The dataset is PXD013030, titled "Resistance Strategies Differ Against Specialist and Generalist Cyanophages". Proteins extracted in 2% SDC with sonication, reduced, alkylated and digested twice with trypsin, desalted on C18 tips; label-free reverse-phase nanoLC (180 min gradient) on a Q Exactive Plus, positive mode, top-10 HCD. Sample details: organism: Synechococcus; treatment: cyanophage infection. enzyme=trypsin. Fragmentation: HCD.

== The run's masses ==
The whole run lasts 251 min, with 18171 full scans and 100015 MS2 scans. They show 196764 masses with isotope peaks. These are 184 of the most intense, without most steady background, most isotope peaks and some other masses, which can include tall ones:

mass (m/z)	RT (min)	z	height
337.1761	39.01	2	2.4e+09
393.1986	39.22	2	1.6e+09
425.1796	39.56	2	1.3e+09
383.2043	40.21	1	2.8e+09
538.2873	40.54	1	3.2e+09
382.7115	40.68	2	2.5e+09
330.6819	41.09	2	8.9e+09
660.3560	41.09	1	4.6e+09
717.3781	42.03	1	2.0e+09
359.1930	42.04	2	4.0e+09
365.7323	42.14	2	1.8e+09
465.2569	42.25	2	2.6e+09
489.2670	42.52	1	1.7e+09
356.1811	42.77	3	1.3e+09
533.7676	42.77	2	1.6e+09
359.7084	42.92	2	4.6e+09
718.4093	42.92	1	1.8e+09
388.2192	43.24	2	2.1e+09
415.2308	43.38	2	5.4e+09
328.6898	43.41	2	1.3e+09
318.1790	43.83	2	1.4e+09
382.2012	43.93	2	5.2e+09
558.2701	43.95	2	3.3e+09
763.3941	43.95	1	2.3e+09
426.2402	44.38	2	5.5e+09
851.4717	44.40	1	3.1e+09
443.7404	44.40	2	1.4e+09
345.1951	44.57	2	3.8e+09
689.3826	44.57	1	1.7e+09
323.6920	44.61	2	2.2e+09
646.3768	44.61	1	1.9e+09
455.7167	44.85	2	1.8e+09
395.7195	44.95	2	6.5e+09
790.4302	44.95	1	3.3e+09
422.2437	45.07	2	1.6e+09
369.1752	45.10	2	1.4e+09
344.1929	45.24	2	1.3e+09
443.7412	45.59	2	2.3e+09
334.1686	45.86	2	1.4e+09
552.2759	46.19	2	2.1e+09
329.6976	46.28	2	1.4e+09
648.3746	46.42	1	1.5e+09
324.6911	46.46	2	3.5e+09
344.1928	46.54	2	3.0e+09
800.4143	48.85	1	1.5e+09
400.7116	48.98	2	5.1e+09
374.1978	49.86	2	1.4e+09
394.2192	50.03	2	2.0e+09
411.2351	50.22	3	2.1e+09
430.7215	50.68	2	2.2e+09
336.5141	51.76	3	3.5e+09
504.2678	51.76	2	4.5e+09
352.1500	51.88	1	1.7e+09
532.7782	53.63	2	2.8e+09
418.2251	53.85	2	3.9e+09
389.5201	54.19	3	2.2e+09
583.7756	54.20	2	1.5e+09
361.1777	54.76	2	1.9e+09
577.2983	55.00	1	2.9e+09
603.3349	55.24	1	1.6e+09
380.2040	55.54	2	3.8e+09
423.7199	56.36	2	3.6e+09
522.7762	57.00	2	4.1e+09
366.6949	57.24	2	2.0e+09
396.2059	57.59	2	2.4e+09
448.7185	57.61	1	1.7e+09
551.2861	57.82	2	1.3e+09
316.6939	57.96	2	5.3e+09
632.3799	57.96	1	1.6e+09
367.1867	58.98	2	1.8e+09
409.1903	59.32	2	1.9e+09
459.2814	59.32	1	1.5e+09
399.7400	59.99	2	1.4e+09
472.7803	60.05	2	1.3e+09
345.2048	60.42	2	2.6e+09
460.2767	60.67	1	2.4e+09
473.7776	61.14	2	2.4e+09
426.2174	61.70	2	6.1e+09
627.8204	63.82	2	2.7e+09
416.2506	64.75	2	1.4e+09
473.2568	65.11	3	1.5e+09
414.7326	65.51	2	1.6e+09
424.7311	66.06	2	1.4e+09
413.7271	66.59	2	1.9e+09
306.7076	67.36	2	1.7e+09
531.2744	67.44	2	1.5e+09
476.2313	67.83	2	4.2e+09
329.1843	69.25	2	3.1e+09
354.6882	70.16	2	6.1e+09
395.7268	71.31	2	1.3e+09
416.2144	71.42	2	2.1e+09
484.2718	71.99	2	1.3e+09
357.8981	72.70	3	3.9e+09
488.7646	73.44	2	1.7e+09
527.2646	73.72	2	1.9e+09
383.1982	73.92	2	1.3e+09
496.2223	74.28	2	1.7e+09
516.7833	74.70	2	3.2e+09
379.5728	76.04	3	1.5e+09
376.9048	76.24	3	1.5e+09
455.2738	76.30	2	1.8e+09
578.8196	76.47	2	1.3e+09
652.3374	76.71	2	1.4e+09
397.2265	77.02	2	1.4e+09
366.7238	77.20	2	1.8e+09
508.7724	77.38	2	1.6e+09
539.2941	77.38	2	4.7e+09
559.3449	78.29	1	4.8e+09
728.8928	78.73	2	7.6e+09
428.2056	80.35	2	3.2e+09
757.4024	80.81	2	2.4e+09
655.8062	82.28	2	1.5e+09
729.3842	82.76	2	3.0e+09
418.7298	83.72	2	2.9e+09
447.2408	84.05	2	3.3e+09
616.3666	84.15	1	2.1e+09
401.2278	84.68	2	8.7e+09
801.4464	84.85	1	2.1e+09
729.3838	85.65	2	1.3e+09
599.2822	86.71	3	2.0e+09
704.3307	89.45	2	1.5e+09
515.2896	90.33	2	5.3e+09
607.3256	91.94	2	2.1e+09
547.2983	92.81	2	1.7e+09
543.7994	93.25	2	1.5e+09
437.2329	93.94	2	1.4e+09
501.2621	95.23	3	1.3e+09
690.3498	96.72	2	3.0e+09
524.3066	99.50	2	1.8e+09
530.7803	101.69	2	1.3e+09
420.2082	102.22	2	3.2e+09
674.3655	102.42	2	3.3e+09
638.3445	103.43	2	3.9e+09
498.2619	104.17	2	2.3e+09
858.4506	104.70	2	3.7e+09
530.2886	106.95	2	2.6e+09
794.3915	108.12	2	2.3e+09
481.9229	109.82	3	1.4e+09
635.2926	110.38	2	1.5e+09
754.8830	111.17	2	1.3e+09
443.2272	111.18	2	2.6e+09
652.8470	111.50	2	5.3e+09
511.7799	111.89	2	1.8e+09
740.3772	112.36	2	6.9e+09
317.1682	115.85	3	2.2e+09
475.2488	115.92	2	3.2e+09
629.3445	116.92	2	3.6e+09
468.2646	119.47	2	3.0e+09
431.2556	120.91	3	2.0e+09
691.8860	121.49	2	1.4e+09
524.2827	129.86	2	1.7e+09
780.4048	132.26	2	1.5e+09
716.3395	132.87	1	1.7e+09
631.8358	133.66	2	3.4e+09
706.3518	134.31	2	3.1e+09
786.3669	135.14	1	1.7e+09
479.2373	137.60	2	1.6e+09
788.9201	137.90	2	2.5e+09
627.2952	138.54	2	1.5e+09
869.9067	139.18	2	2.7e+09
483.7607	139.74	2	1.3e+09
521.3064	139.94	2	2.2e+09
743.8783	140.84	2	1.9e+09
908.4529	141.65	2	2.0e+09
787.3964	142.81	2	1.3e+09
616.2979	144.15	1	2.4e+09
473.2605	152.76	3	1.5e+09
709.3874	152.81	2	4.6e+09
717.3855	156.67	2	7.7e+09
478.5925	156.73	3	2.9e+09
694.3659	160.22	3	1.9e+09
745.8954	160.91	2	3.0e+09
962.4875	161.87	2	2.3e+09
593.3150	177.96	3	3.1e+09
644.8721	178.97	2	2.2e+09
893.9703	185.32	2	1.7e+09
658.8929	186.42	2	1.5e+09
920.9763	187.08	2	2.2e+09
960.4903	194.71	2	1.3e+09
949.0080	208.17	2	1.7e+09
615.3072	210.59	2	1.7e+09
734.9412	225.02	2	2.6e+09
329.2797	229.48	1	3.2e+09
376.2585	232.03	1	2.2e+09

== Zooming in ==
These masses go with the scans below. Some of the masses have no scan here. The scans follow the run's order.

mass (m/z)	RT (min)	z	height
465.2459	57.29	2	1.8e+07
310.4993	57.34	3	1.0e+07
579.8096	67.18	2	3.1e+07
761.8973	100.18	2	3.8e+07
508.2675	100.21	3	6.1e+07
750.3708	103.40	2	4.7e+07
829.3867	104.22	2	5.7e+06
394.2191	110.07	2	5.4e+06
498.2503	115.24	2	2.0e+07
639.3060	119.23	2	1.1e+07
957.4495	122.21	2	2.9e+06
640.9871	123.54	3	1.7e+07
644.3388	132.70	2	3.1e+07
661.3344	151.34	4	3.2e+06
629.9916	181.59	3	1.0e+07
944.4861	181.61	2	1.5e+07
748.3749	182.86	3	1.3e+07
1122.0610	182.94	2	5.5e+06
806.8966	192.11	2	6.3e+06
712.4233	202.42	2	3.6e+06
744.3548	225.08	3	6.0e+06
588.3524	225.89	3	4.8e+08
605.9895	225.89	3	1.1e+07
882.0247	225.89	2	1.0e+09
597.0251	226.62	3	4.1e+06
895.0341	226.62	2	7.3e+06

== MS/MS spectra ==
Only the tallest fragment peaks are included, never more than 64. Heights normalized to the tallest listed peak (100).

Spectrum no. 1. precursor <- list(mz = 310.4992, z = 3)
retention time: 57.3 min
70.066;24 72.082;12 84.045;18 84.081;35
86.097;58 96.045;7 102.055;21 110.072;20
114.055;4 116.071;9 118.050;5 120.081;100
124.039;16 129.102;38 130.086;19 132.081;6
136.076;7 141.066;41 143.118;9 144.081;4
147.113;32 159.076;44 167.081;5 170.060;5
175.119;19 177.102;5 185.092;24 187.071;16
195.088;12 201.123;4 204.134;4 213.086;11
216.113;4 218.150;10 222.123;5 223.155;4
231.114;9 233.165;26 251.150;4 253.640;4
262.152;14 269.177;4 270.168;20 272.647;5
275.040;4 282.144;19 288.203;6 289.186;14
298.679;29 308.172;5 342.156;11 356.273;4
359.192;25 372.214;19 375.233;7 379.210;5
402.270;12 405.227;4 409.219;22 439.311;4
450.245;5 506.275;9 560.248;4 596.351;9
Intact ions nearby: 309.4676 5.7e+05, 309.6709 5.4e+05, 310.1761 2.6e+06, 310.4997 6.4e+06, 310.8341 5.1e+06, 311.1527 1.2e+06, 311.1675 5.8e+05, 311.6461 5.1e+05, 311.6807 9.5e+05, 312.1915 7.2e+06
Matches:
- GEFGHIAAK [near certain]
Peak assignments: E-H2O immonium 84.045; K-NH3 immonium 84.081; L/I immonium 86.097; E immonium 102.055; H immonium 110.072; F immonium 120.081; y1-H2O 129.102; y1-NH3 130.086; y1 147.113; a2 159.076; b2 187.071; internal GH 195.088; y2-NH3 201.123; y2 218.150; internal HI-CO 223.155; internal HI 251.150; y5++ 270.168; y3 289.186; y6++ 298.679; internal GHI 308.172; internal FGH 342.156; y7++ 372.214; internal GHIA 379.210; y4 402.270; y6 596.351

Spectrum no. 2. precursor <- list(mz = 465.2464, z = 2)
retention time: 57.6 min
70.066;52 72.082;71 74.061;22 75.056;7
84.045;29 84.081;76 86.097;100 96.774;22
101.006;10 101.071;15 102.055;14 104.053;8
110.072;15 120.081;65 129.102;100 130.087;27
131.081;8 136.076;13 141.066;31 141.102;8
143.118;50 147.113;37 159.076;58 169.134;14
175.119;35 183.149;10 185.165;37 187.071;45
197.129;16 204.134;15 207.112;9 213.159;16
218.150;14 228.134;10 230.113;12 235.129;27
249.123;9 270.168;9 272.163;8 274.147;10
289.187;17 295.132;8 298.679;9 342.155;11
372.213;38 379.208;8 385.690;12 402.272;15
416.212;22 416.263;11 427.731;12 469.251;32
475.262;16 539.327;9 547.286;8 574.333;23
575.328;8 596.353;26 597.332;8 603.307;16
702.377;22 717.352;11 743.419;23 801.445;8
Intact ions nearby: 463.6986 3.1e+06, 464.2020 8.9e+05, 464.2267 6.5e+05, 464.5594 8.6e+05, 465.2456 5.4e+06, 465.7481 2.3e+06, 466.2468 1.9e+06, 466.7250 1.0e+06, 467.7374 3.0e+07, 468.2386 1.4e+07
Same neutral mass as scan 1, at another charge and at about the same time. The peaks in common include that scan's y1, y2, y3, y4, y5++, y6, y6++ and y7++.
Matches:
- GEFGHIAAK [near certain]
Peak assignments: E-H2O immonium 84.045; K-NH3 immonium 84.081; L/I immonium 86.097; E immonium 102.055; H immonium 110.072; F immonium 120.081; y1-H2O 129.102; y1-NH3 130.087; y1 147.113; a2 159.076; b2 187.071; y2 218.150; y5++ 270.168; y3-NH3 272.163; y3 289.187; y6++ 298.679; internal FGH 342.155; y7++ 372.213; internal GHIA 379.208; y4 402.272; y8-H2O++ 427.731; y5 539.327; y6 596.353; y7 743.419

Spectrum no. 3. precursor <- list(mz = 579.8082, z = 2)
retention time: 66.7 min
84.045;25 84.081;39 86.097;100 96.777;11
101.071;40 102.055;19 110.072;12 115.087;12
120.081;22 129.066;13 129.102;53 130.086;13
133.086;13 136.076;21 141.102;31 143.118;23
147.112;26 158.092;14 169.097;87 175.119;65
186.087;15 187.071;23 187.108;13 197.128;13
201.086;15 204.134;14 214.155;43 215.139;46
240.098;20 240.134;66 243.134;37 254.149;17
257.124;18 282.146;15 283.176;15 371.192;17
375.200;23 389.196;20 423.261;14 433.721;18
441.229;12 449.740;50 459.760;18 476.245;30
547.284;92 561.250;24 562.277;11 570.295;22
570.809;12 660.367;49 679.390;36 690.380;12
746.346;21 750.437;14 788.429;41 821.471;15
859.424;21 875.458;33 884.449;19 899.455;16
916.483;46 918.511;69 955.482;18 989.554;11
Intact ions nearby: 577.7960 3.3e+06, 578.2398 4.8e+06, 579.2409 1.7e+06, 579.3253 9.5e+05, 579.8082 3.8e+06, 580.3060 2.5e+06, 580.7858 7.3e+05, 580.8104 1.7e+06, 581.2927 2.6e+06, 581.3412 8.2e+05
Matches:
- LEQQIATAER [near certain]
Peak assignments: E-H2O immonium 84.045; L/I immonium 86.097; Q immonium 101.071; E immonium 102.055; y1-NH3 158.092; y1 175.119; a2 215.139; b2 243.134; b3 371.192; y3 375.200; y8-H2O++ 449.740; y4 476.245; y5 547.284; p-H2O++ 570.809; y6 660.367; y7 788.429; y8-NH3 899.455; y8 916.483

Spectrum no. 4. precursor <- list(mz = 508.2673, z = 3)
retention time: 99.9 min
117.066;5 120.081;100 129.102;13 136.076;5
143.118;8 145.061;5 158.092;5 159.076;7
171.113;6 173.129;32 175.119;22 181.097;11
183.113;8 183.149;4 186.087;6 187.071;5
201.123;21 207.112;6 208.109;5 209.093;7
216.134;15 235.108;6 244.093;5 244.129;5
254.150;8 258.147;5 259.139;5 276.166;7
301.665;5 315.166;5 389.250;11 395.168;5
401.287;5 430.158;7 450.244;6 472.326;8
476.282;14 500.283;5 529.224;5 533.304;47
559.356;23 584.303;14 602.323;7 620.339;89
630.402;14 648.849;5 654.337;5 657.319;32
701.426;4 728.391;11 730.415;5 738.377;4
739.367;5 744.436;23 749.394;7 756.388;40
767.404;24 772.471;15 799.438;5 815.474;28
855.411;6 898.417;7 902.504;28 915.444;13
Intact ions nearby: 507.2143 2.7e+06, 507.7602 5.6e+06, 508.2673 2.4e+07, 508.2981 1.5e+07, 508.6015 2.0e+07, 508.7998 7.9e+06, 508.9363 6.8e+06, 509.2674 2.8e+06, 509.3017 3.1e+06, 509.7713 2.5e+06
Matches:
- KVNEGEVFSGSITR [near certain]
Peak assignments: internal SG-CO 117.066; F immonium 120.081; internal SG 145.061; y1-NH3 158.092; internal EG-CO 159.076; internal SI-CO 173.129; y1 175.119; internal SI-H2O 183.113; internal EG 187.071; internal SI 201.123; internal FS-CO 207.112; internal FS 235.108; internal NE 244.093; y5-H2O++ 258.147; y2-NH3 259.139; y2 276.166; y6-H2O++ 301.665; y3 389.250; internal NEGE 430.158; y4 476.282; y5 533.304; y6-H2O 602.323; y6 620.339; b6 657.319; a7 728.391; b7-H2O 738.377; b7-NH3 739.367; y7-H2O 749.394; b7 756.388; y7 767.404

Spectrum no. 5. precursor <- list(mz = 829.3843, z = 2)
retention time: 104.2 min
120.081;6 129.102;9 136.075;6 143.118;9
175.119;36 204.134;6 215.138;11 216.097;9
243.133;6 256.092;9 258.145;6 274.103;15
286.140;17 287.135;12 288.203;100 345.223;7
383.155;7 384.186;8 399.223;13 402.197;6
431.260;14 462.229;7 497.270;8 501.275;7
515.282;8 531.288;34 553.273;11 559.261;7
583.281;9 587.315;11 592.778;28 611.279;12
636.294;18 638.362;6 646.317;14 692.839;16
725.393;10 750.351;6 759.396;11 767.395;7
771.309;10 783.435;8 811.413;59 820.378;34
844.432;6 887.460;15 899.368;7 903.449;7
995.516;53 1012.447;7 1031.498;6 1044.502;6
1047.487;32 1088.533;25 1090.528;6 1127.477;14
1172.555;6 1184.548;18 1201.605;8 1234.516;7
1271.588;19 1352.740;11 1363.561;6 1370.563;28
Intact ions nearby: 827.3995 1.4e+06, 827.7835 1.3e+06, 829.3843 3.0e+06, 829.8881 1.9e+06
Matches:
- GTDLSHC(cam)QLDGADLR [near certain]
Peak assignments: y1 175.119; b3-H2O 256.092; b3 274.103; internal LDG 286.140; y2 288.203; y5 531.288; a6 583.281; y10++ 592.778; b6 611.279; y11++ 636.294; y6 646.317; y12++ 692.839; y13++ 750.351; y7 759.396; b7 771.309; p-H2O++ 820.378; y8 887.460; b8 899.368; b9 1012.447; y9 1047.487; b10 1127.477; y10 1184.548; y11 1271.588; b13 1370.563

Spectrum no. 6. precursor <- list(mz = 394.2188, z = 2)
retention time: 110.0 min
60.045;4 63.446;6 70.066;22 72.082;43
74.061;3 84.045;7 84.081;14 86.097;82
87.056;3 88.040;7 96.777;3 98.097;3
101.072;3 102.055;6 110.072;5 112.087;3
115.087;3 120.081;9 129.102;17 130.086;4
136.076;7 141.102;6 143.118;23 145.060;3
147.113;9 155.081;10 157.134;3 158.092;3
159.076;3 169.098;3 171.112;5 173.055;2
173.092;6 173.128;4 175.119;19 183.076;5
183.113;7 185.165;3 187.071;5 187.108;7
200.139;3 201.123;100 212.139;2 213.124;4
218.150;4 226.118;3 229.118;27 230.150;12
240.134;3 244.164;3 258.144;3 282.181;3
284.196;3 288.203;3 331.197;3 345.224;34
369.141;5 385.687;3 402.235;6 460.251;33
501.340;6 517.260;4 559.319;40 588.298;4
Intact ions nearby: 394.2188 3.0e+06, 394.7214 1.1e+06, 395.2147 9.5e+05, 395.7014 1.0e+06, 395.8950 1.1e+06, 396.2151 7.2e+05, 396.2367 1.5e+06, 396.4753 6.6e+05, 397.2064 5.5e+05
Matches:
- DLVDGLR [likely]
Peak assignments: V immonium 72.082; L/I immonium 86.097; a1 88.040; R-NH3 immonium 112.087; internal GL-CO 143.118; internal DG-CO 145.060; y1-NH3 158.092; internal GL 171.112; internal DG 173.055; y1 175.119; a2 201.123; b2 229.118; y2 288.203; y3 345.224; y4 460.251; y5 559.319

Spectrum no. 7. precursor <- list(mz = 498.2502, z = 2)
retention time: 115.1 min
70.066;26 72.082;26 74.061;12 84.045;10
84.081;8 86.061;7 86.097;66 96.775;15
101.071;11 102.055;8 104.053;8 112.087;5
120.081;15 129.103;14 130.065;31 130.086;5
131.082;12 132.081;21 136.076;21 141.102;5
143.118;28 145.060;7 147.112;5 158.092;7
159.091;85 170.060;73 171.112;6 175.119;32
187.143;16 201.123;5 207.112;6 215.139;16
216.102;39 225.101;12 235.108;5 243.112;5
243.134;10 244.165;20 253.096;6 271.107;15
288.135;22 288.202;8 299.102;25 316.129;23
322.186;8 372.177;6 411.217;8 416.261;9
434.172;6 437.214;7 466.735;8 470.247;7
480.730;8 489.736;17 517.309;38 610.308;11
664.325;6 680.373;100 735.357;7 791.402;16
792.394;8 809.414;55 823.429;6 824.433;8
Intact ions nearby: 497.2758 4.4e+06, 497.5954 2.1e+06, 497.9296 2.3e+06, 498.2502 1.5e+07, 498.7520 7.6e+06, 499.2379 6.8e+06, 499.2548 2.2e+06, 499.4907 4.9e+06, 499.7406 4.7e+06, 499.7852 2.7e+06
Matches:
- WEYTQLR [near certain]
Peak assignments: T immonium 74.061; E-H2O immonium 84.045; L/I immonium 86.097; Q immonium 101.071; E immonium 102.055; R-NH3 immonium 112.087; Y immonium 136.076; y1-NH3 158.092; W immonium 159.091; y1 175.119; a2 288.135; y2 288.202; b2 316.129; y3 416.261; p-NH3++ 489.736; y4 517.309; y5 680.373; y6-H2O 791.402; y6-NH3 792.394; y6 809.414

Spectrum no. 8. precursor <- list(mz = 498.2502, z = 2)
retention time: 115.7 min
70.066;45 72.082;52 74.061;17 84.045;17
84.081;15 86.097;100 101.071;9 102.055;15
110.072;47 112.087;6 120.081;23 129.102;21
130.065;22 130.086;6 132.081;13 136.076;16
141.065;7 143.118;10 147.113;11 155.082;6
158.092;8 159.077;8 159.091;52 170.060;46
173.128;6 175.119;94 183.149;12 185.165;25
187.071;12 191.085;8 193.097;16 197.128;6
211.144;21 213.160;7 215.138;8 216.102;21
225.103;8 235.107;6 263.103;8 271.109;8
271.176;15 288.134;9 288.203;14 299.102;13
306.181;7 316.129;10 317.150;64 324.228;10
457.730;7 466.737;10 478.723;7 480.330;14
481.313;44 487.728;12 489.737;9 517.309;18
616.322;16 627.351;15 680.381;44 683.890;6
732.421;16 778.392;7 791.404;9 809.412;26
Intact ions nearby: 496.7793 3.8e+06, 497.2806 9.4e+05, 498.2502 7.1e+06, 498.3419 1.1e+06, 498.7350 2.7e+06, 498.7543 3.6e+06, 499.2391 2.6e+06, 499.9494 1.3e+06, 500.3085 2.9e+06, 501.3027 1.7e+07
Same precursor as scan 7. Recurring here: that scan's b2, y1, y2, y4 and y6.
Matches:
- WEYTQLR [near certain]
Peak assignments: T immonium 74.061; E-H2O immonium 84.045; L/I immonium 86.097; Q immonium 101.071; E immonium 102.055; R-NH3 immonium 112.087; Y immonium 136.076; y1-NH3 158.092; W immonium 159.091; y1 175.119; y2-NH3 271.176; a2 288.134; y2 288.203; b2 316.129; p-NH3++ 489.737; y4 517.309; y6-H2O 791.404; y6 809.412

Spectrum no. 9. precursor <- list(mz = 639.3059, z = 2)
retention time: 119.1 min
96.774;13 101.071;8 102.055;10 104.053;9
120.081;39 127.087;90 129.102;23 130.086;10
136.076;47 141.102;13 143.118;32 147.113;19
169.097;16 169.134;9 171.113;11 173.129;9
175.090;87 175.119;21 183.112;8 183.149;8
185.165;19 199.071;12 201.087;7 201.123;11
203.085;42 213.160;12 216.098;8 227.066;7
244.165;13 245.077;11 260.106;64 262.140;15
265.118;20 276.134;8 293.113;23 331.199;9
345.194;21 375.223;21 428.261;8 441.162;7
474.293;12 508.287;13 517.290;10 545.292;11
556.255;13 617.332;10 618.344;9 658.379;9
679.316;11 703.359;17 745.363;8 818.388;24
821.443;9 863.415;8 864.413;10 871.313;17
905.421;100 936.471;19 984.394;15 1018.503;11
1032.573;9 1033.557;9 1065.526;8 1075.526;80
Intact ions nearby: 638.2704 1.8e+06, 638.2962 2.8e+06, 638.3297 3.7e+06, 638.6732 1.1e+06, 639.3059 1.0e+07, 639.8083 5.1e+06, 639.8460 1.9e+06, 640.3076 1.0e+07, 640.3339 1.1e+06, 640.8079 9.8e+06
Matches:
- AMGLSDNDVLDK [near certain]
Peak assignments: M immonium 104.053; y1-H2O 129.102; y1-NH3 130.086; internal GL-CO 143.118; y1 147.113; internal GL 171.113; internal LS-CO 173.129; a2 175.090; internal LS-H2O 183.112; internal VL-CO 185.165; internal LS 201.123; b2 203.085; internal VL 213.160; b3 260.106; y2 262.140; y3 375.223; y4 474.293; y6 703.359; y7 818.388; y8 905.421; y9 1018.503; y10 1075.526

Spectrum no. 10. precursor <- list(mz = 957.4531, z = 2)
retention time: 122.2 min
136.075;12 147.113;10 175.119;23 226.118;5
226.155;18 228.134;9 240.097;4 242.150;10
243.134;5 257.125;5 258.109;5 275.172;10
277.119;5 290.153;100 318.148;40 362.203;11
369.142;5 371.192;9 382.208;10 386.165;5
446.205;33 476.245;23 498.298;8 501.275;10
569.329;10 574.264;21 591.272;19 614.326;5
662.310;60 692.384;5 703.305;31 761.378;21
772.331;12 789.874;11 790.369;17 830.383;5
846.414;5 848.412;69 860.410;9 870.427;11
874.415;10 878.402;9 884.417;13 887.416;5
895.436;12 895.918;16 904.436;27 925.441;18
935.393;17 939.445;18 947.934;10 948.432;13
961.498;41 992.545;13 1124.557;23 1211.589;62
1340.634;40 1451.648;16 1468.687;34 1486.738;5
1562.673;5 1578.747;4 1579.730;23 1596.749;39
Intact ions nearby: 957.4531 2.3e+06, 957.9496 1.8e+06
Matches:
- (cam)-M(ox)IQQESYLSVADNSGAK [toss-up]
Peak assignments: Y immonium 136.075; y1 147.113; internal QE-H2O 240.097; internal IQ 242.150; internal QQ 257.125; internal QE 258.109; y3 275.172; a2 290.153; b2 318.148; y4 362.203; b3-CH4SO 382.208; internal QQE 386.165; b3 446.205; y5 476.245; b4 574.264; y6 591.272; y7 662.310; b5 703.305; y8 761.378; b6-H2O 772.331; y15-H2O++ 789.874; y15-NH3++ 790.369; y16-H2O++ 846.414; y9 848.412; b7-H2O 935.393; y10 961.498; y11 1124.557; y12 1211.589; y13 1340.634; y14 1468.687; y15-H2O 1578.747; y15-NH3 1579.730; y15 1596.749

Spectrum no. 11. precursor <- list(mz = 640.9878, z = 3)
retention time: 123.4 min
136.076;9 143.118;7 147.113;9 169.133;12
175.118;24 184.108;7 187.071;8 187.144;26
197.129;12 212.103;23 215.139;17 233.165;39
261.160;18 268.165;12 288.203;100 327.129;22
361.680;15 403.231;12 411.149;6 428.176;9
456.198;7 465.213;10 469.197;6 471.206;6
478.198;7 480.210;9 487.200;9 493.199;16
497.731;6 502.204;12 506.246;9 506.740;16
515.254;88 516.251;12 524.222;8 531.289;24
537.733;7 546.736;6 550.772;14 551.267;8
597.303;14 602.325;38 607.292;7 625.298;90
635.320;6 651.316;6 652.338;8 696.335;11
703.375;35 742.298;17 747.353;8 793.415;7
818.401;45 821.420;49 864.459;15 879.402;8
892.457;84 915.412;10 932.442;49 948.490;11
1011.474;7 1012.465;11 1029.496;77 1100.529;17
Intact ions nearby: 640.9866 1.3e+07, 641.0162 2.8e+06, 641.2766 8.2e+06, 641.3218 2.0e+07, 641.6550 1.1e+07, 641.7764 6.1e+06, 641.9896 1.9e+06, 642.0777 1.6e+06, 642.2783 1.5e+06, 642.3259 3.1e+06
Matches:
- KEGYFPVAPNDTAQDIR [near certain]
Peak assignments: Y immonium 136.076; internal PV-CO 169.133; y1 175.118; internal PN-CO 184.108; internal EG 187.071; internal PV 197.129; internal PN 212.103; internal PVA 268.165; y2 288.203; internal PND 327.129; b6++ 361.680; y3 403.231; internal PNDT 428.176; internal GYFP 465.213; y9-H2O++ 506.246; y9-NH3++ 506.740; y9++ 515.254; y4 531.289; y10++ 550.772; a5 597.303; y5 602.325; b5-H2O 607.292; b5 625.298; b12-H2O++ 651.316; y6 703.375; y7 818.401; b7 821.420; a8 864.459; b8 892.457; y8-NH3 915.412; y8 932.442; y9-NH3 1012.465; y9 1029.496; y10 1100.529

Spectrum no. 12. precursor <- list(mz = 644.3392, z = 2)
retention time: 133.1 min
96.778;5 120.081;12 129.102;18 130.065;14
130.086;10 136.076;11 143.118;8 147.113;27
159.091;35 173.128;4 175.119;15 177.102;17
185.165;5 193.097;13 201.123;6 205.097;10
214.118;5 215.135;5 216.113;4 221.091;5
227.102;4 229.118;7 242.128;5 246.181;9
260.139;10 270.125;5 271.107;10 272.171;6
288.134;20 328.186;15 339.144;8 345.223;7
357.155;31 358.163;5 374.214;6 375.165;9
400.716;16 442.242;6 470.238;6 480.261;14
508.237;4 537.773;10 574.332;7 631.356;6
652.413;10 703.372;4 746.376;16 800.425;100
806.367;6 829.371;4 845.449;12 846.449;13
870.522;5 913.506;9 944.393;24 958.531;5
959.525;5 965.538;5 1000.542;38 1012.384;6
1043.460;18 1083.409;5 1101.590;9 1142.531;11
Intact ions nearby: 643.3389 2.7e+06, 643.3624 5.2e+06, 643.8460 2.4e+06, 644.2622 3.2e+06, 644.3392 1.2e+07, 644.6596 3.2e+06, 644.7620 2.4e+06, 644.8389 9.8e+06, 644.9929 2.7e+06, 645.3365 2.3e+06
Matches:
- WTSLPESIAQR [near certain]
Peak assignments: W immonium 159.091; internal SL-CO 173.128; y1 175.119; internal SL 201.123; internal PE 227.102; a2 260.139; b2-H2O 270.125; b2 288.134; b3-H2O 357.155; y3 374.214; b3 375.165; y7++ 400.716; b4-H2O 470.238; y5 574.332; y6 703.372; y7 800.425; y8 913.506; y9 1000.542; y10 1101.590

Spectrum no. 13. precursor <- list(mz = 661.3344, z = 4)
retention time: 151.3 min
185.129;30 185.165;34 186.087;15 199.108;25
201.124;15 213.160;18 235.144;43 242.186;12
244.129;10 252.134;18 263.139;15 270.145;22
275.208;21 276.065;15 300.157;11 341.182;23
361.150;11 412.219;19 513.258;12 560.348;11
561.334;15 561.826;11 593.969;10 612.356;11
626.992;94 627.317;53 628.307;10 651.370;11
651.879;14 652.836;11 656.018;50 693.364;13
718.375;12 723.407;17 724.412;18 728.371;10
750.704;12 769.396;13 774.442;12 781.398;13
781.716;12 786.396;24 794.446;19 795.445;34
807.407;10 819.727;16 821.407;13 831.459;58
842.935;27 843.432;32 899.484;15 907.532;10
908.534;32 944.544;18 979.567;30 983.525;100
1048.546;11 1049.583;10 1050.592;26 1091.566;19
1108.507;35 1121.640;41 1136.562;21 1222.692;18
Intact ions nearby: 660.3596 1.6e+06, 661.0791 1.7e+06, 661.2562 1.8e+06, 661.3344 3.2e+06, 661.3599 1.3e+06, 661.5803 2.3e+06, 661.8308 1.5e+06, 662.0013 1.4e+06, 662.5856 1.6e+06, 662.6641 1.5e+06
Matches:
- IADC(cam)SEPAILHDGYRPELLAGTDK isolated at M+1 [likely]
Peak assignments: b2 185.129; y2-H2O 244.129; b3 300.157; y18+++ 656.018; y21+++ 781.398; y14++ 786.396; y22+++ 819.727; y15++ 842.935; y15++ isotope 843.432; y16++ 899.484; y18++ 983.525; y20++ 1091.566

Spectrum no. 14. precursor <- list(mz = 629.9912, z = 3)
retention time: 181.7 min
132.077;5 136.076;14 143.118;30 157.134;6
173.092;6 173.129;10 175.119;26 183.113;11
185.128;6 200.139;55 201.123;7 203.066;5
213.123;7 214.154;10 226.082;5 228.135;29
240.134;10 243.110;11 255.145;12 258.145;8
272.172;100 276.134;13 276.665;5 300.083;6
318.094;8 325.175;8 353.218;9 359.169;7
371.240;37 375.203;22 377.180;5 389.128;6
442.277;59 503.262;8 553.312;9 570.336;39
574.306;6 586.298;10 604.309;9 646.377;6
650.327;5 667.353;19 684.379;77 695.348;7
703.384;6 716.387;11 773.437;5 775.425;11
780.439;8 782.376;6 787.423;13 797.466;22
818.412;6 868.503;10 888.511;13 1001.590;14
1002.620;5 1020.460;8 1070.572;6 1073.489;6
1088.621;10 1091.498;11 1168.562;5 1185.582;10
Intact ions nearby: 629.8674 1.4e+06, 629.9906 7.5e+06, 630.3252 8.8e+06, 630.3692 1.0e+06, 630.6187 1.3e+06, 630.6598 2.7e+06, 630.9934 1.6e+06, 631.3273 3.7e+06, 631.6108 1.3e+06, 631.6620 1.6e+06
Matches:
- NLFQTVDSDALNQAVPR [near certain]
Peak assignments: internal AL-CO 157.134; internal TV-CO 173.129; y1 175.119; internal TV-H2O 183.113; internal AL 185.128; a2 200.139; internal TV 201.123; internal DS 203.066; b2 228.135; internal NQ 243.110; y2-NH3 255.145; y2 272.172; internal FQ 276.134; internal DSD-H2O 300.083; internal DSD 318.094; internal FQT-H2O 359.169; y3 371.240; b3 375.203; internal FQT 377.180; internal DSDA 389.128; y4 442.277; b4 503.262; y5-NH3 553.312; y5 570.336; b5-H2O 586.298; b5 604.309; y6-NH3 667.353; y6 684.379; b6 703.384; y7-NH3 780.439; y7 797.466; b7 818.412; y8 868.503; b9 1020.460; b10-H2O 1073.489; b10 1091.498; y11-NH3 1168.562; y11 1185.582

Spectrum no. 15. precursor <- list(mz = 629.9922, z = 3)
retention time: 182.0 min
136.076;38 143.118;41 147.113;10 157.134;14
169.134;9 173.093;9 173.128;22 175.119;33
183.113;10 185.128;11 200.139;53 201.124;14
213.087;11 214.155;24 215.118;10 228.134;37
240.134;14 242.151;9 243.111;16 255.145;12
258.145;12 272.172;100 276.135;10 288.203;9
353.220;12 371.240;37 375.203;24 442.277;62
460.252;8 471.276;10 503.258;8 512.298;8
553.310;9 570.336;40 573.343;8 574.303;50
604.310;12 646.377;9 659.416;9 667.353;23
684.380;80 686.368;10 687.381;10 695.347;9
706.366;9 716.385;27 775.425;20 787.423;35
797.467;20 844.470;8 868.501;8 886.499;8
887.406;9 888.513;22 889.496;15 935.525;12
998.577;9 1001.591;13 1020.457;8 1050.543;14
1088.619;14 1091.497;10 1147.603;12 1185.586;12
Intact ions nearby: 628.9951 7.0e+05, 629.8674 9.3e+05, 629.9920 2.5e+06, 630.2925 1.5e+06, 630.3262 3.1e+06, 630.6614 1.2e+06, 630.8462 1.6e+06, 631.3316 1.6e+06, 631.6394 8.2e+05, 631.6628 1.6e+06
Same precursor as scan 14 and at about the same time. Shared peaks include that scan's y2, y3, y4, y5, y6, y7, y8 and y11.
Matches:
- NLFQTVDSDALNQAVPR [near certain]
Peak assignments: internal AL-CO 157.134; internal TV-CO 173.128; y1 175.119; internal TV-H2O 183.113; internal AL 185.128; a2 200.139; internal TV 201.124; b2 228.134; internal NQ 243.111; y2-NH3 255.145; y2 272.172; internal FQ 276.135; y3 371.240; b3 375.203; y4 442.277; b4 503.258; y5-NH3 553.310; y5 570.336; b5 604.310; y6-NH3 667.353; y6 684.380; y7 797.467; y8 868.501; b9 1020.457; b10 1091.497; y11 1185.586

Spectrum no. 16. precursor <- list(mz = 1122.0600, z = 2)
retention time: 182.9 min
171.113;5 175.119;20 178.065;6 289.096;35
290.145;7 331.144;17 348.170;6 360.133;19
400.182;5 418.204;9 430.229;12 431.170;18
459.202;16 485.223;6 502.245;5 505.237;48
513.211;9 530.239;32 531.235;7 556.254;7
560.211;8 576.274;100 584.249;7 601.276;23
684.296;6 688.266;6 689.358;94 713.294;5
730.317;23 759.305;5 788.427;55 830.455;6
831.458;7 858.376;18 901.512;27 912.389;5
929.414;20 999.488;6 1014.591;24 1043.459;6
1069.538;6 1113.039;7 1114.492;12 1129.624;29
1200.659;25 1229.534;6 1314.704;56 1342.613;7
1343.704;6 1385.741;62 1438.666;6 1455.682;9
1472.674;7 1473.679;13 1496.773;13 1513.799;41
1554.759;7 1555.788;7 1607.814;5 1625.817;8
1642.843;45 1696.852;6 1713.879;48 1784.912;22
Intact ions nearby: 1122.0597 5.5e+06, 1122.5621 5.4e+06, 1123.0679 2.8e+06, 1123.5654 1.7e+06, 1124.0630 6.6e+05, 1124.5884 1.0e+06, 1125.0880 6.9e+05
Matches:
- AVC(cam)QAAEQANADLLVIASQDR [near certain]
Peak assignments: b2 171.113; y1 175.119; internal C(cam)Q 289.096; y2 290.145; b3 331.144; internal C(cam)QA 360.133; internal QAAE 400.182; y3 418.204; internal C(cam)QAA 431.170; b4 459.202; a5 502.245; y4 505.237; b5-NH3 513.211; b5 530.239; y5 576.274; b6-NH3 584.249; b6 601.276; y6 689.358; b7-NH3 713.294; b7 730.317; y7 788.427; b8 858.376; y8 901.512; b9-NH3 912.389; b9 929.414; y9 1014.591; b10 1043.459; b11 1114.492; y10 1129.624; y11 1200.659; y12 1314.704; b13 1342.613; y13 1385.741; b14-NH3 1438.666; b14 1455.682; y14-NH3 1496.773; y14 1513.799; b15 1554.759; y15-NH3 1625.817; y15 1642.843; y16-NH3 1696.852; y16 1713.879; y17 1784.912

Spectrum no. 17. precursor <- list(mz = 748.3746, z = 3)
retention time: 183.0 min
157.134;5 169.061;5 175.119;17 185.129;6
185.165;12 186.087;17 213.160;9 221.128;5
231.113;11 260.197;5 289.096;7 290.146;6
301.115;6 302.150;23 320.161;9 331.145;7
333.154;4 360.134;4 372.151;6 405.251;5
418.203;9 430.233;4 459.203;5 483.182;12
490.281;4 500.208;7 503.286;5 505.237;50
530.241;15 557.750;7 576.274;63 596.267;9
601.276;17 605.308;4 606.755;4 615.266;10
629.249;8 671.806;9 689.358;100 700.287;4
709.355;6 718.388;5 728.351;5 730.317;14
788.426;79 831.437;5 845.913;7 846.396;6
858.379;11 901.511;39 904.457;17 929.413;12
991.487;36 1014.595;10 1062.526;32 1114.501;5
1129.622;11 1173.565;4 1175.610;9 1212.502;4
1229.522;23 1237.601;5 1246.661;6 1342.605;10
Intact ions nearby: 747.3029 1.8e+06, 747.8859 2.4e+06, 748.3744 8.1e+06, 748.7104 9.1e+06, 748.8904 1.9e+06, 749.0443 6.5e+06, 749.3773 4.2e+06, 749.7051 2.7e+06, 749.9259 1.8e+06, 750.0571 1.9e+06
Same neutral mass as scan 16, in a different charge state and at about the same time. Recurring here: that scan's y3, y4, y5, y6, y7, y8, y9 and y10.
Matches:
- AVC(cam)QAAEQANADLLVIASQDR [near certain]
Peak assignments: internal IA-CO 157.134; y1 175.119; internal IA 185.129; internal LV-CO 185.165; internal AN 186.087; internal LV 213.160; internal C(cam)Q 289.096; y2 290.146; internal NAD 301.115; b3 331.145; internal C(cam)QA 360.134; internal ANAD 372.151; y3 418.203; b4 459.203; y4 505.237; b5 530.241; y5 576.274; b6 601.276; y6 689.358; b7 730.317; y7 788.426; b8 858.379; y8 901.511; b9 929.413; y9 1014.595; b11 1114.501; y10 1129.622; b12-NH3 1212.502; b12 1229.522; b13 1342.605

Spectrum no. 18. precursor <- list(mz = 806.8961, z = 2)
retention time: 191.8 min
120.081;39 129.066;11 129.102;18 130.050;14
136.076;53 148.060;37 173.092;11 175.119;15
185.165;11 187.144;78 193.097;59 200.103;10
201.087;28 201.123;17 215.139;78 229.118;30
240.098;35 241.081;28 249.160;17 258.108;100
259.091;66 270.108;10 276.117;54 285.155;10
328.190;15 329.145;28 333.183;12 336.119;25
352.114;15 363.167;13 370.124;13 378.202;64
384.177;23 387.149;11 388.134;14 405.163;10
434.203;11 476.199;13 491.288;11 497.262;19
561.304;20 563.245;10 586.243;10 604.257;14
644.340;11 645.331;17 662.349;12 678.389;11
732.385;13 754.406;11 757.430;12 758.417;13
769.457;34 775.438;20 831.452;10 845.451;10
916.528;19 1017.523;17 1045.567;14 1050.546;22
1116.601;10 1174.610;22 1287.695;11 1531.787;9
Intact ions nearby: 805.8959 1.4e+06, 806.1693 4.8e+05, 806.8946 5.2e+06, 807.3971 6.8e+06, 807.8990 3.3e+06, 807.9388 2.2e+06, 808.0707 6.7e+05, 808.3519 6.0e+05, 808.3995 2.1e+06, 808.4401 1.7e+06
Matches:
- TIYIGNLSFQAEQE [near certain]
Peak assignments: F immonium 120.081; y1-H2O 130.050; Y immonium 136.076; y1 148.060; internal AE-CO 173.092; a2 187.144; internal QA 200.103; internal AE 201.087; internal LS 201.123; b2 215.139; y2-H2O 258.108; y2-NH3 259.091; y2 276.117; internal IGN 285.155; internal QAE 329.145; internal SFQ 363.167; b3 378.202; y3-H2O 387.149; y3-NH3 388.134; y3 405.163; internal SFQA 434.203; y4 476.199; b4 491.288; y5-H2O 586.243; y5 604.257; b6-H2O 644.340; b6-NH3 645.331; b6 662.349; b7-H2O 757.430; b7-NH3 758.417; b7 775.438; b8-NH3 845.451

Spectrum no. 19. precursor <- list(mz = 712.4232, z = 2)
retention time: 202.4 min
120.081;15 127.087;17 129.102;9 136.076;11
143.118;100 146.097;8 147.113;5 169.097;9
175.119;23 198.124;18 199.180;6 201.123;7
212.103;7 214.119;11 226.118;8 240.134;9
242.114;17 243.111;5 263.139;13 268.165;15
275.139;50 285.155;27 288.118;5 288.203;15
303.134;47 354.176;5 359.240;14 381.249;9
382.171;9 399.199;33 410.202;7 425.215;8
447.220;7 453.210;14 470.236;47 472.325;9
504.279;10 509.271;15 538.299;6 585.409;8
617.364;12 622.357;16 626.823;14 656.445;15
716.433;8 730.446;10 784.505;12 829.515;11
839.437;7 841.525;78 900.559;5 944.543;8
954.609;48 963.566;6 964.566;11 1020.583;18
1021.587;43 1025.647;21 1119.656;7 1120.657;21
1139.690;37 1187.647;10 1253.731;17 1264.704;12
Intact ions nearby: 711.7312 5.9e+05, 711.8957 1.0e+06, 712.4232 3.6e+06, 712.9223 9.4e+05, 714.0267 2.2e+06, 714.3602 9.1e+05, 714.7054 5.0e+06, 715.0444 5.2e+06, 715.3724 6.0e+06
Matches:
- (cam)-INNALGQALLALR [likely]
Peak assignments: a1 143.118; y1 175.119; b2 285.155; y2 288.203; y3 359.240; b3-NH3 382.171; b3 399.199; b4-NH3 453.210; b4 470.236; y4 472.325; y5 585.409; y6 656.445; y7 784.505; b8 839.437; y8 841.525; y9 954.609; y10 1025.647; y11 1139.690; y12 1253.731

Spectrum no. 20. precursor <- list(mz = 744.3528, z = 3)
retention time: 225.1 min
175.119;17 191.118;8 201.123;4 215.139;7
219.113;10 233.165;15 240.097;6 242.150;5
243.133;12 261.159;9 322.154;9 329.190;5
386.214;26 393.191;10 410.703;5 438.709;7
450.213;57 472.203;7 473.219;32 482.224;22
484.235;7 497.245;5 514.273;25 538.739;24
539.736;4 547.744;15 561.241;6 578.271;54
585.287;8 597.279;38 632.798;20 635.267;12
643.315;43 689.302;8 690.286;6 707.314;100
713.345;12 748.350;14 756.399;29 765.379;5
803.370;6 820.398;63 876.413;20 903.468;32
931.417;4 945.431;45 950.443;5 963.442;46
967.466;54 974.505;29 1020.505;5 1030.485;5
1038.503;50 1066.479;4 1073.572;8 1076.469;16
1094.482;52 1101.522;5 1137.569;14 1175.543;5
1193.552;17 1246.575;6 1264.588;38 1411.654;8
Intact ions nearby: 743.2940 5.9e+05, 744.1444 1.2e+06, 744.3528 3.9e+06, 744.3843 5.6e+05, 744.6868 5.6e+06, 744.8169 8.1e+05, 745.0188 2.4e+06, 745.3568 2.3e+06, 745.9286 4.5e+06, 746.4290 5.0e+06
Matches:
- YPTSGELQSMVAFLEQGAM(ox)R [likely]
- PYTSGELQSMVAFLEQGAM(ox)R [long shot]
Peak assignments, assuming the first: y1 175.119; internal AF-CO 191.118; internal EL-CO 215.139; internal AF 219.113; internal FL-CO 233.165; internal LQ 242.150; internal EL 243.133; internal FL 261.159; y2 322.154; y4-CH4SO 386.214; y3 393.191; y7++ 410.703; y4 450.213; internal PTSGE 472.203; y8++ 484.235; y5-CH4SO 514.273; y5-NH3 561.241; y5 578.271; internal PTSGEL 585.287; b6 635.267; y6-CH4SO 643.315; y6-H2O 689.302; y6-NH3 690.286; y6 707.314; b7 748.350; y7-CH4SO 756.399; y7-NH3 803.370; y7 820.398; b8 876.413; y8-CH4SO 903.468; b9-H2O 945.431; y8-NH3 950.443; b9 963.442; y8 967.466; y9-CH4SO 974.505; y9 1038.503; y10-CH4SO 1073.572; b10-H2O 1076.469; b10 1094.482; y10 1137.569; b11-H2O 1175.543; b11 1193.552; b12-H2O 1246.575; b12 1264.588; b13 1411.654

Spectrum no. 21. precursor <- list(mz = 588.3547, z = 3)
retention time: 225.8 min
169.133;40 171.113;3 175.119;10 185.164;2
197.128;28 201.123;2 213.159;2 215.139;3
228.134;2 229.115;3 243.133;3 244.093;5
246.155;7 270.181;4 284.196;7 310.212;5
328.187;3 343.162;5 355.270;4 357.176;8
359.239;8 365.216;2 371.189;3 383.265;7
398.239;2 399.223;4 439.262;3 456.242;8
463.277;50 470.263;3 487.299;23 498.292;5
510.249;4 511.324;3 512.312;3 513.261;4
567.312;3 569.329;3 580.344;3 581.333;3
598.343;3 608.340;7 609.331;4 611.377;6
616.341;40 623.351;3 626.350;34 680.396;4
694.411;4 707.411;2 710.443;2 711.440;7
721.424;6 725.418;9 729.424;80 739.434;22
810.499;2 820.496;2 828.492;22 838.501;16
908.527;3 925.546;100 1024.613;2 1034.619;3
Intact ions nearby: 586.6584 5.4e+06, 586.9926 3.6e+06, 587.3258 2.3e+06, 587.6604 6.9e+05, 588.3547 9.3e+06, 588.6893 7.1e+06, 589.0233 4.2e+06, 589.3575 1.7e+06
Matches:
- IGLVQDLVPVLEQIAR [near certain]
Peak assignments: internal VP-CO 169.133; b2 171.113; y1 175.119; internal LV-CO 185.164; internal VP 197.128; internal LV 213.159; internal LE-CO 215.139; internal VQ 228.134; internal LE 243.133; internal QD 244.093; y2 246.155; internal GLV 270.181; b3 284.196; internal LVP 310.212; internal DLV 328.187; internal VQD 343.162; a4 355.270; internal QDL 357.176; y3 359.239; y6++ 365.216; internal LEQ 371.189; b4 383.265; internal GLVQ 398.239; internal LVQD 456.242; y8++ 463.277; internal VLEQ 470.263; y4 487.299; b5 511.324; internal PVLEQ 567.312; b6-H2O 608.340; y5 616.341; b6 626.350; internal PVLEQI 680.396; a7 711.440; b7-H2O 721.424; y6 729.424; b7 739.434; b8-H2O 820.496; y7 828.492; b8 838.501; y8-NH3 908.527; y8 925.546; y9 1024.613; b10 1034.619

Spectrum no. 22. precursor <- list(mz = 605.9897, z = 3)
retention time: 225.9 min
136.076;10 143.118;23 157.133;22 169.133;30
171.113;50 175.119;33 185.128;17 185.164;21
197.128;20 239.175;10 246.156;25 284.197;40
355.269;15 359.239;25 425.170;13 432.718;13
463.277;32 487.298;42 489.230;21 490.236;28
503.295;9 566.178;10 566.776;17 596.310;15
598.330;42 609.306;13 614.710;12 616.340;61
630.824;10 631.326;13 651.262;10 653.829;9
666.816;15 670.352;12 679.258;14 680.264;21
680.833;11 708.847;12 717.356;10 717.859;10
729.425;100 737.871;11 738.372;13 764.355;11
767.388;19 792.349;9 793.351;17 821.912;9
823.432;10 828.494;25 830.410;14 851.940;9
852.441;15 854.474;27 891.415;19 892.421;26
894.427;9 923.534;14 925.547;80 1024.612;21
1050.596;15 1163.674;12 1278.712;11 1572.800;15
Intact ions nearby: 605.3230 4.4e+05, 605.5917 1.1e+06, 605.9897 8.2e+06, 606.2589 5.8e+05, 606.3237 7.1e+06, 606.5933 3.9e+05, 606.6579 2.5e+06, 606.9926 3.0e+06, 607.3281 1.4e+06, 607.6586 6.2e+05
Relative to scan 21, the neutral mass is about 52.90 Da heavier. Shared peaks include that scan's y3, y4, y5, y6, y7, y8, y8++ and y9. Moved by the same mass: scan 21's b6 to 679.258, b7 to 792.349, b8 to 891.415.
Matches:
- IGLVQDLVPVLEQIAR and an iron(III) ion in place of three protons (+52.911 Da), position not fixed by the fragments [very likely]
Peak assignments: a2 143.118; internal IA-CO 157.133; internal VP-CO 169.133; b2 171.113; y1 175.119; internal IA 185.128; internal VP 197.128; y2 246.156; b3 284.197; y3 359.239; y8++ 463.277; y4 487.298; y5-H2O 598.330; y5 616.340; b6 679.258; y12++ 717.356; y12++ isotope 717.859; y6 729.425; a7 764.355; b7 792.349; y14++ 823.432; y7 828.494; y15++ 851.940; y15++ isotope 852.441; b8 891.415; y8 925.547; y9 1024.612

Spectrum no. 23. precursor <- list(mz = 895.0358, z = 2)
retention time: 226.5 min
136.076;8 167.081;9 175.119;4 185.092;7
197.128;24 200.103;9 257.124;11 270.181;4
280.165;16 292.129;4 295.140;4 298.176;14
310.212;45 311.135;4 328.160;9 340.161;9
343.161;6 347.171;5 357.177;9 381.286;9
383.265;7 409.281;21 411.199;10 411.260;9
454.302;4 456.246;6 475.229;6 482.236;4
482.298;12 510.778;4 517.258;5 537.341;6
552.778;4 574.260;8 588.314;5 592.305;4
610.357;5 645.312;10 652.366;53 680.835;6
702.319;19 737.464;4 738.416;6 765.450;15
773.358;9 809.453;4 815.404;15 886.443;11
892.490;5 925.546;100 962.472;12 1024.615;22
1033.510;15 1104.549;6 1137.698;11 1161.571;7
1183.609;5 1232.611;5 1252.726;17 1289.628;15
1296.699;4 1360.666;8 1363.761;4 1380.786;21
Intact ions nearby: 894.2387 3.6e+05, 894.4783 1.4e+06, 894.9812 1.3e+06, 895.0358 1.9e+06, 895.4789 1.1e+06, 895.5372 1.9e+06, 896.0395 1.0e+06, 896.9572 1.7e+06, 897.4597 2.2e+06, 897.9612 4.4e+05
Against scan 21, this peptide measures about 26.01 Da heavier. The peaks in common include scan 21's y1, y8 and y9. Moved by the same mass: that scan's b2 to 197.128, b3 to 310.212, b4 to 409.281, b5 to 537.341, b6 to 652.366.
Matches:
- (+26)-IGLVQDLVPVLEQIAR [very likely]
Peak assignments: y1 175.119; b2 197.128; internal GLV 270.181; b3 310.212; internal VQD 343.161; internal QDL 357.177; a4 381.286; b4 409.281; internal LVQD 456.246; b5 537.341; b6 652.366; b7 765.450; y8 925.546; y9 1024.615; y10 1137.698; y11 1252.726; y12-NH3 1363.761; y12 1380.786

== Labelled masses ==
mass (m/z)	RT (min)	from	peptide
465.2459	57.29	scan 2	GEFGHIAAK
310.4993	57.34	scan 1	GEFGHIAAK
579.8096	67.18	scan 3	LEQQIATAER
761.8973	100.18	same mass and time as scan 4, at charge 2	KVNEGEVFSGSITR
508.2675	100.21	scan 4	KVNEGEVFSGSITR
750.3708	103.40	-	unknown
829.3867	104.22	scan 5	GTDLSHC(cam)QLDGADLR
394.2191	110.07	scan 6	DLVDGLR (uncertain)
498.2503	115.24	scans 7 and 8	WEYTQLR
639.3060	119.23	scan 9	AMGLSDNDVLDK
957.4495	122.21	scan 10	(cam)-M(ox)IQQESYLSVADNSGAK (uncertain)
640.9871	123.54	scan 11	KEGYFPVAPNDTAQDIR
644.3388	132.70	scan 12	WTSLPESIAQR
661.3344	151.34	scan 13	IADC(cam)SEPAILHDGYRPELLAGTDK isolated at M+1 (uncertain)
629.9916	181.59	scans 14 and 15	NLFQTVDSDALNQAVPR
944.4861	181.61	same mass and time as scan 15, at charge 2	NLFQTVDSDALNQAVPR
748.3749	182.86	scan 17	AVC(cam)QAAEQANADLLVIASQDR
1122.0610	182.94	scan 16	AVC(cam)QAAEQANADLLVIASQDR
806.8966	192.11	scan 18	TIYIGNLSFQAEQE
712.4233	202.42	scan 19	(cam)-INNALGQALLALR (uncertain)
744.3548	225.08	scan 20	YPTSGELQSMVAFLEQGAM(ox)R (uncertain)
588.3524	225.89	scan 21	IGLVQDLVPVLEQIAR
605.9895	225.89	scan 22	IGLVQDLVPVLEQIAR plus an iron(III) ion in place of three protons (+52.911 Da), site not determined
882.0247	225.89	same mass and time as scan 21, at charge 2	IGLVQDLVPVLEQIAR
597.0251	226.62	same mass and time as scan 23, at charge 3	(+26)-IGLVQDLVPVLEQIAR
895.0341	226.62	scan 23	(+26)-IGLVQDLVPVLEQIAR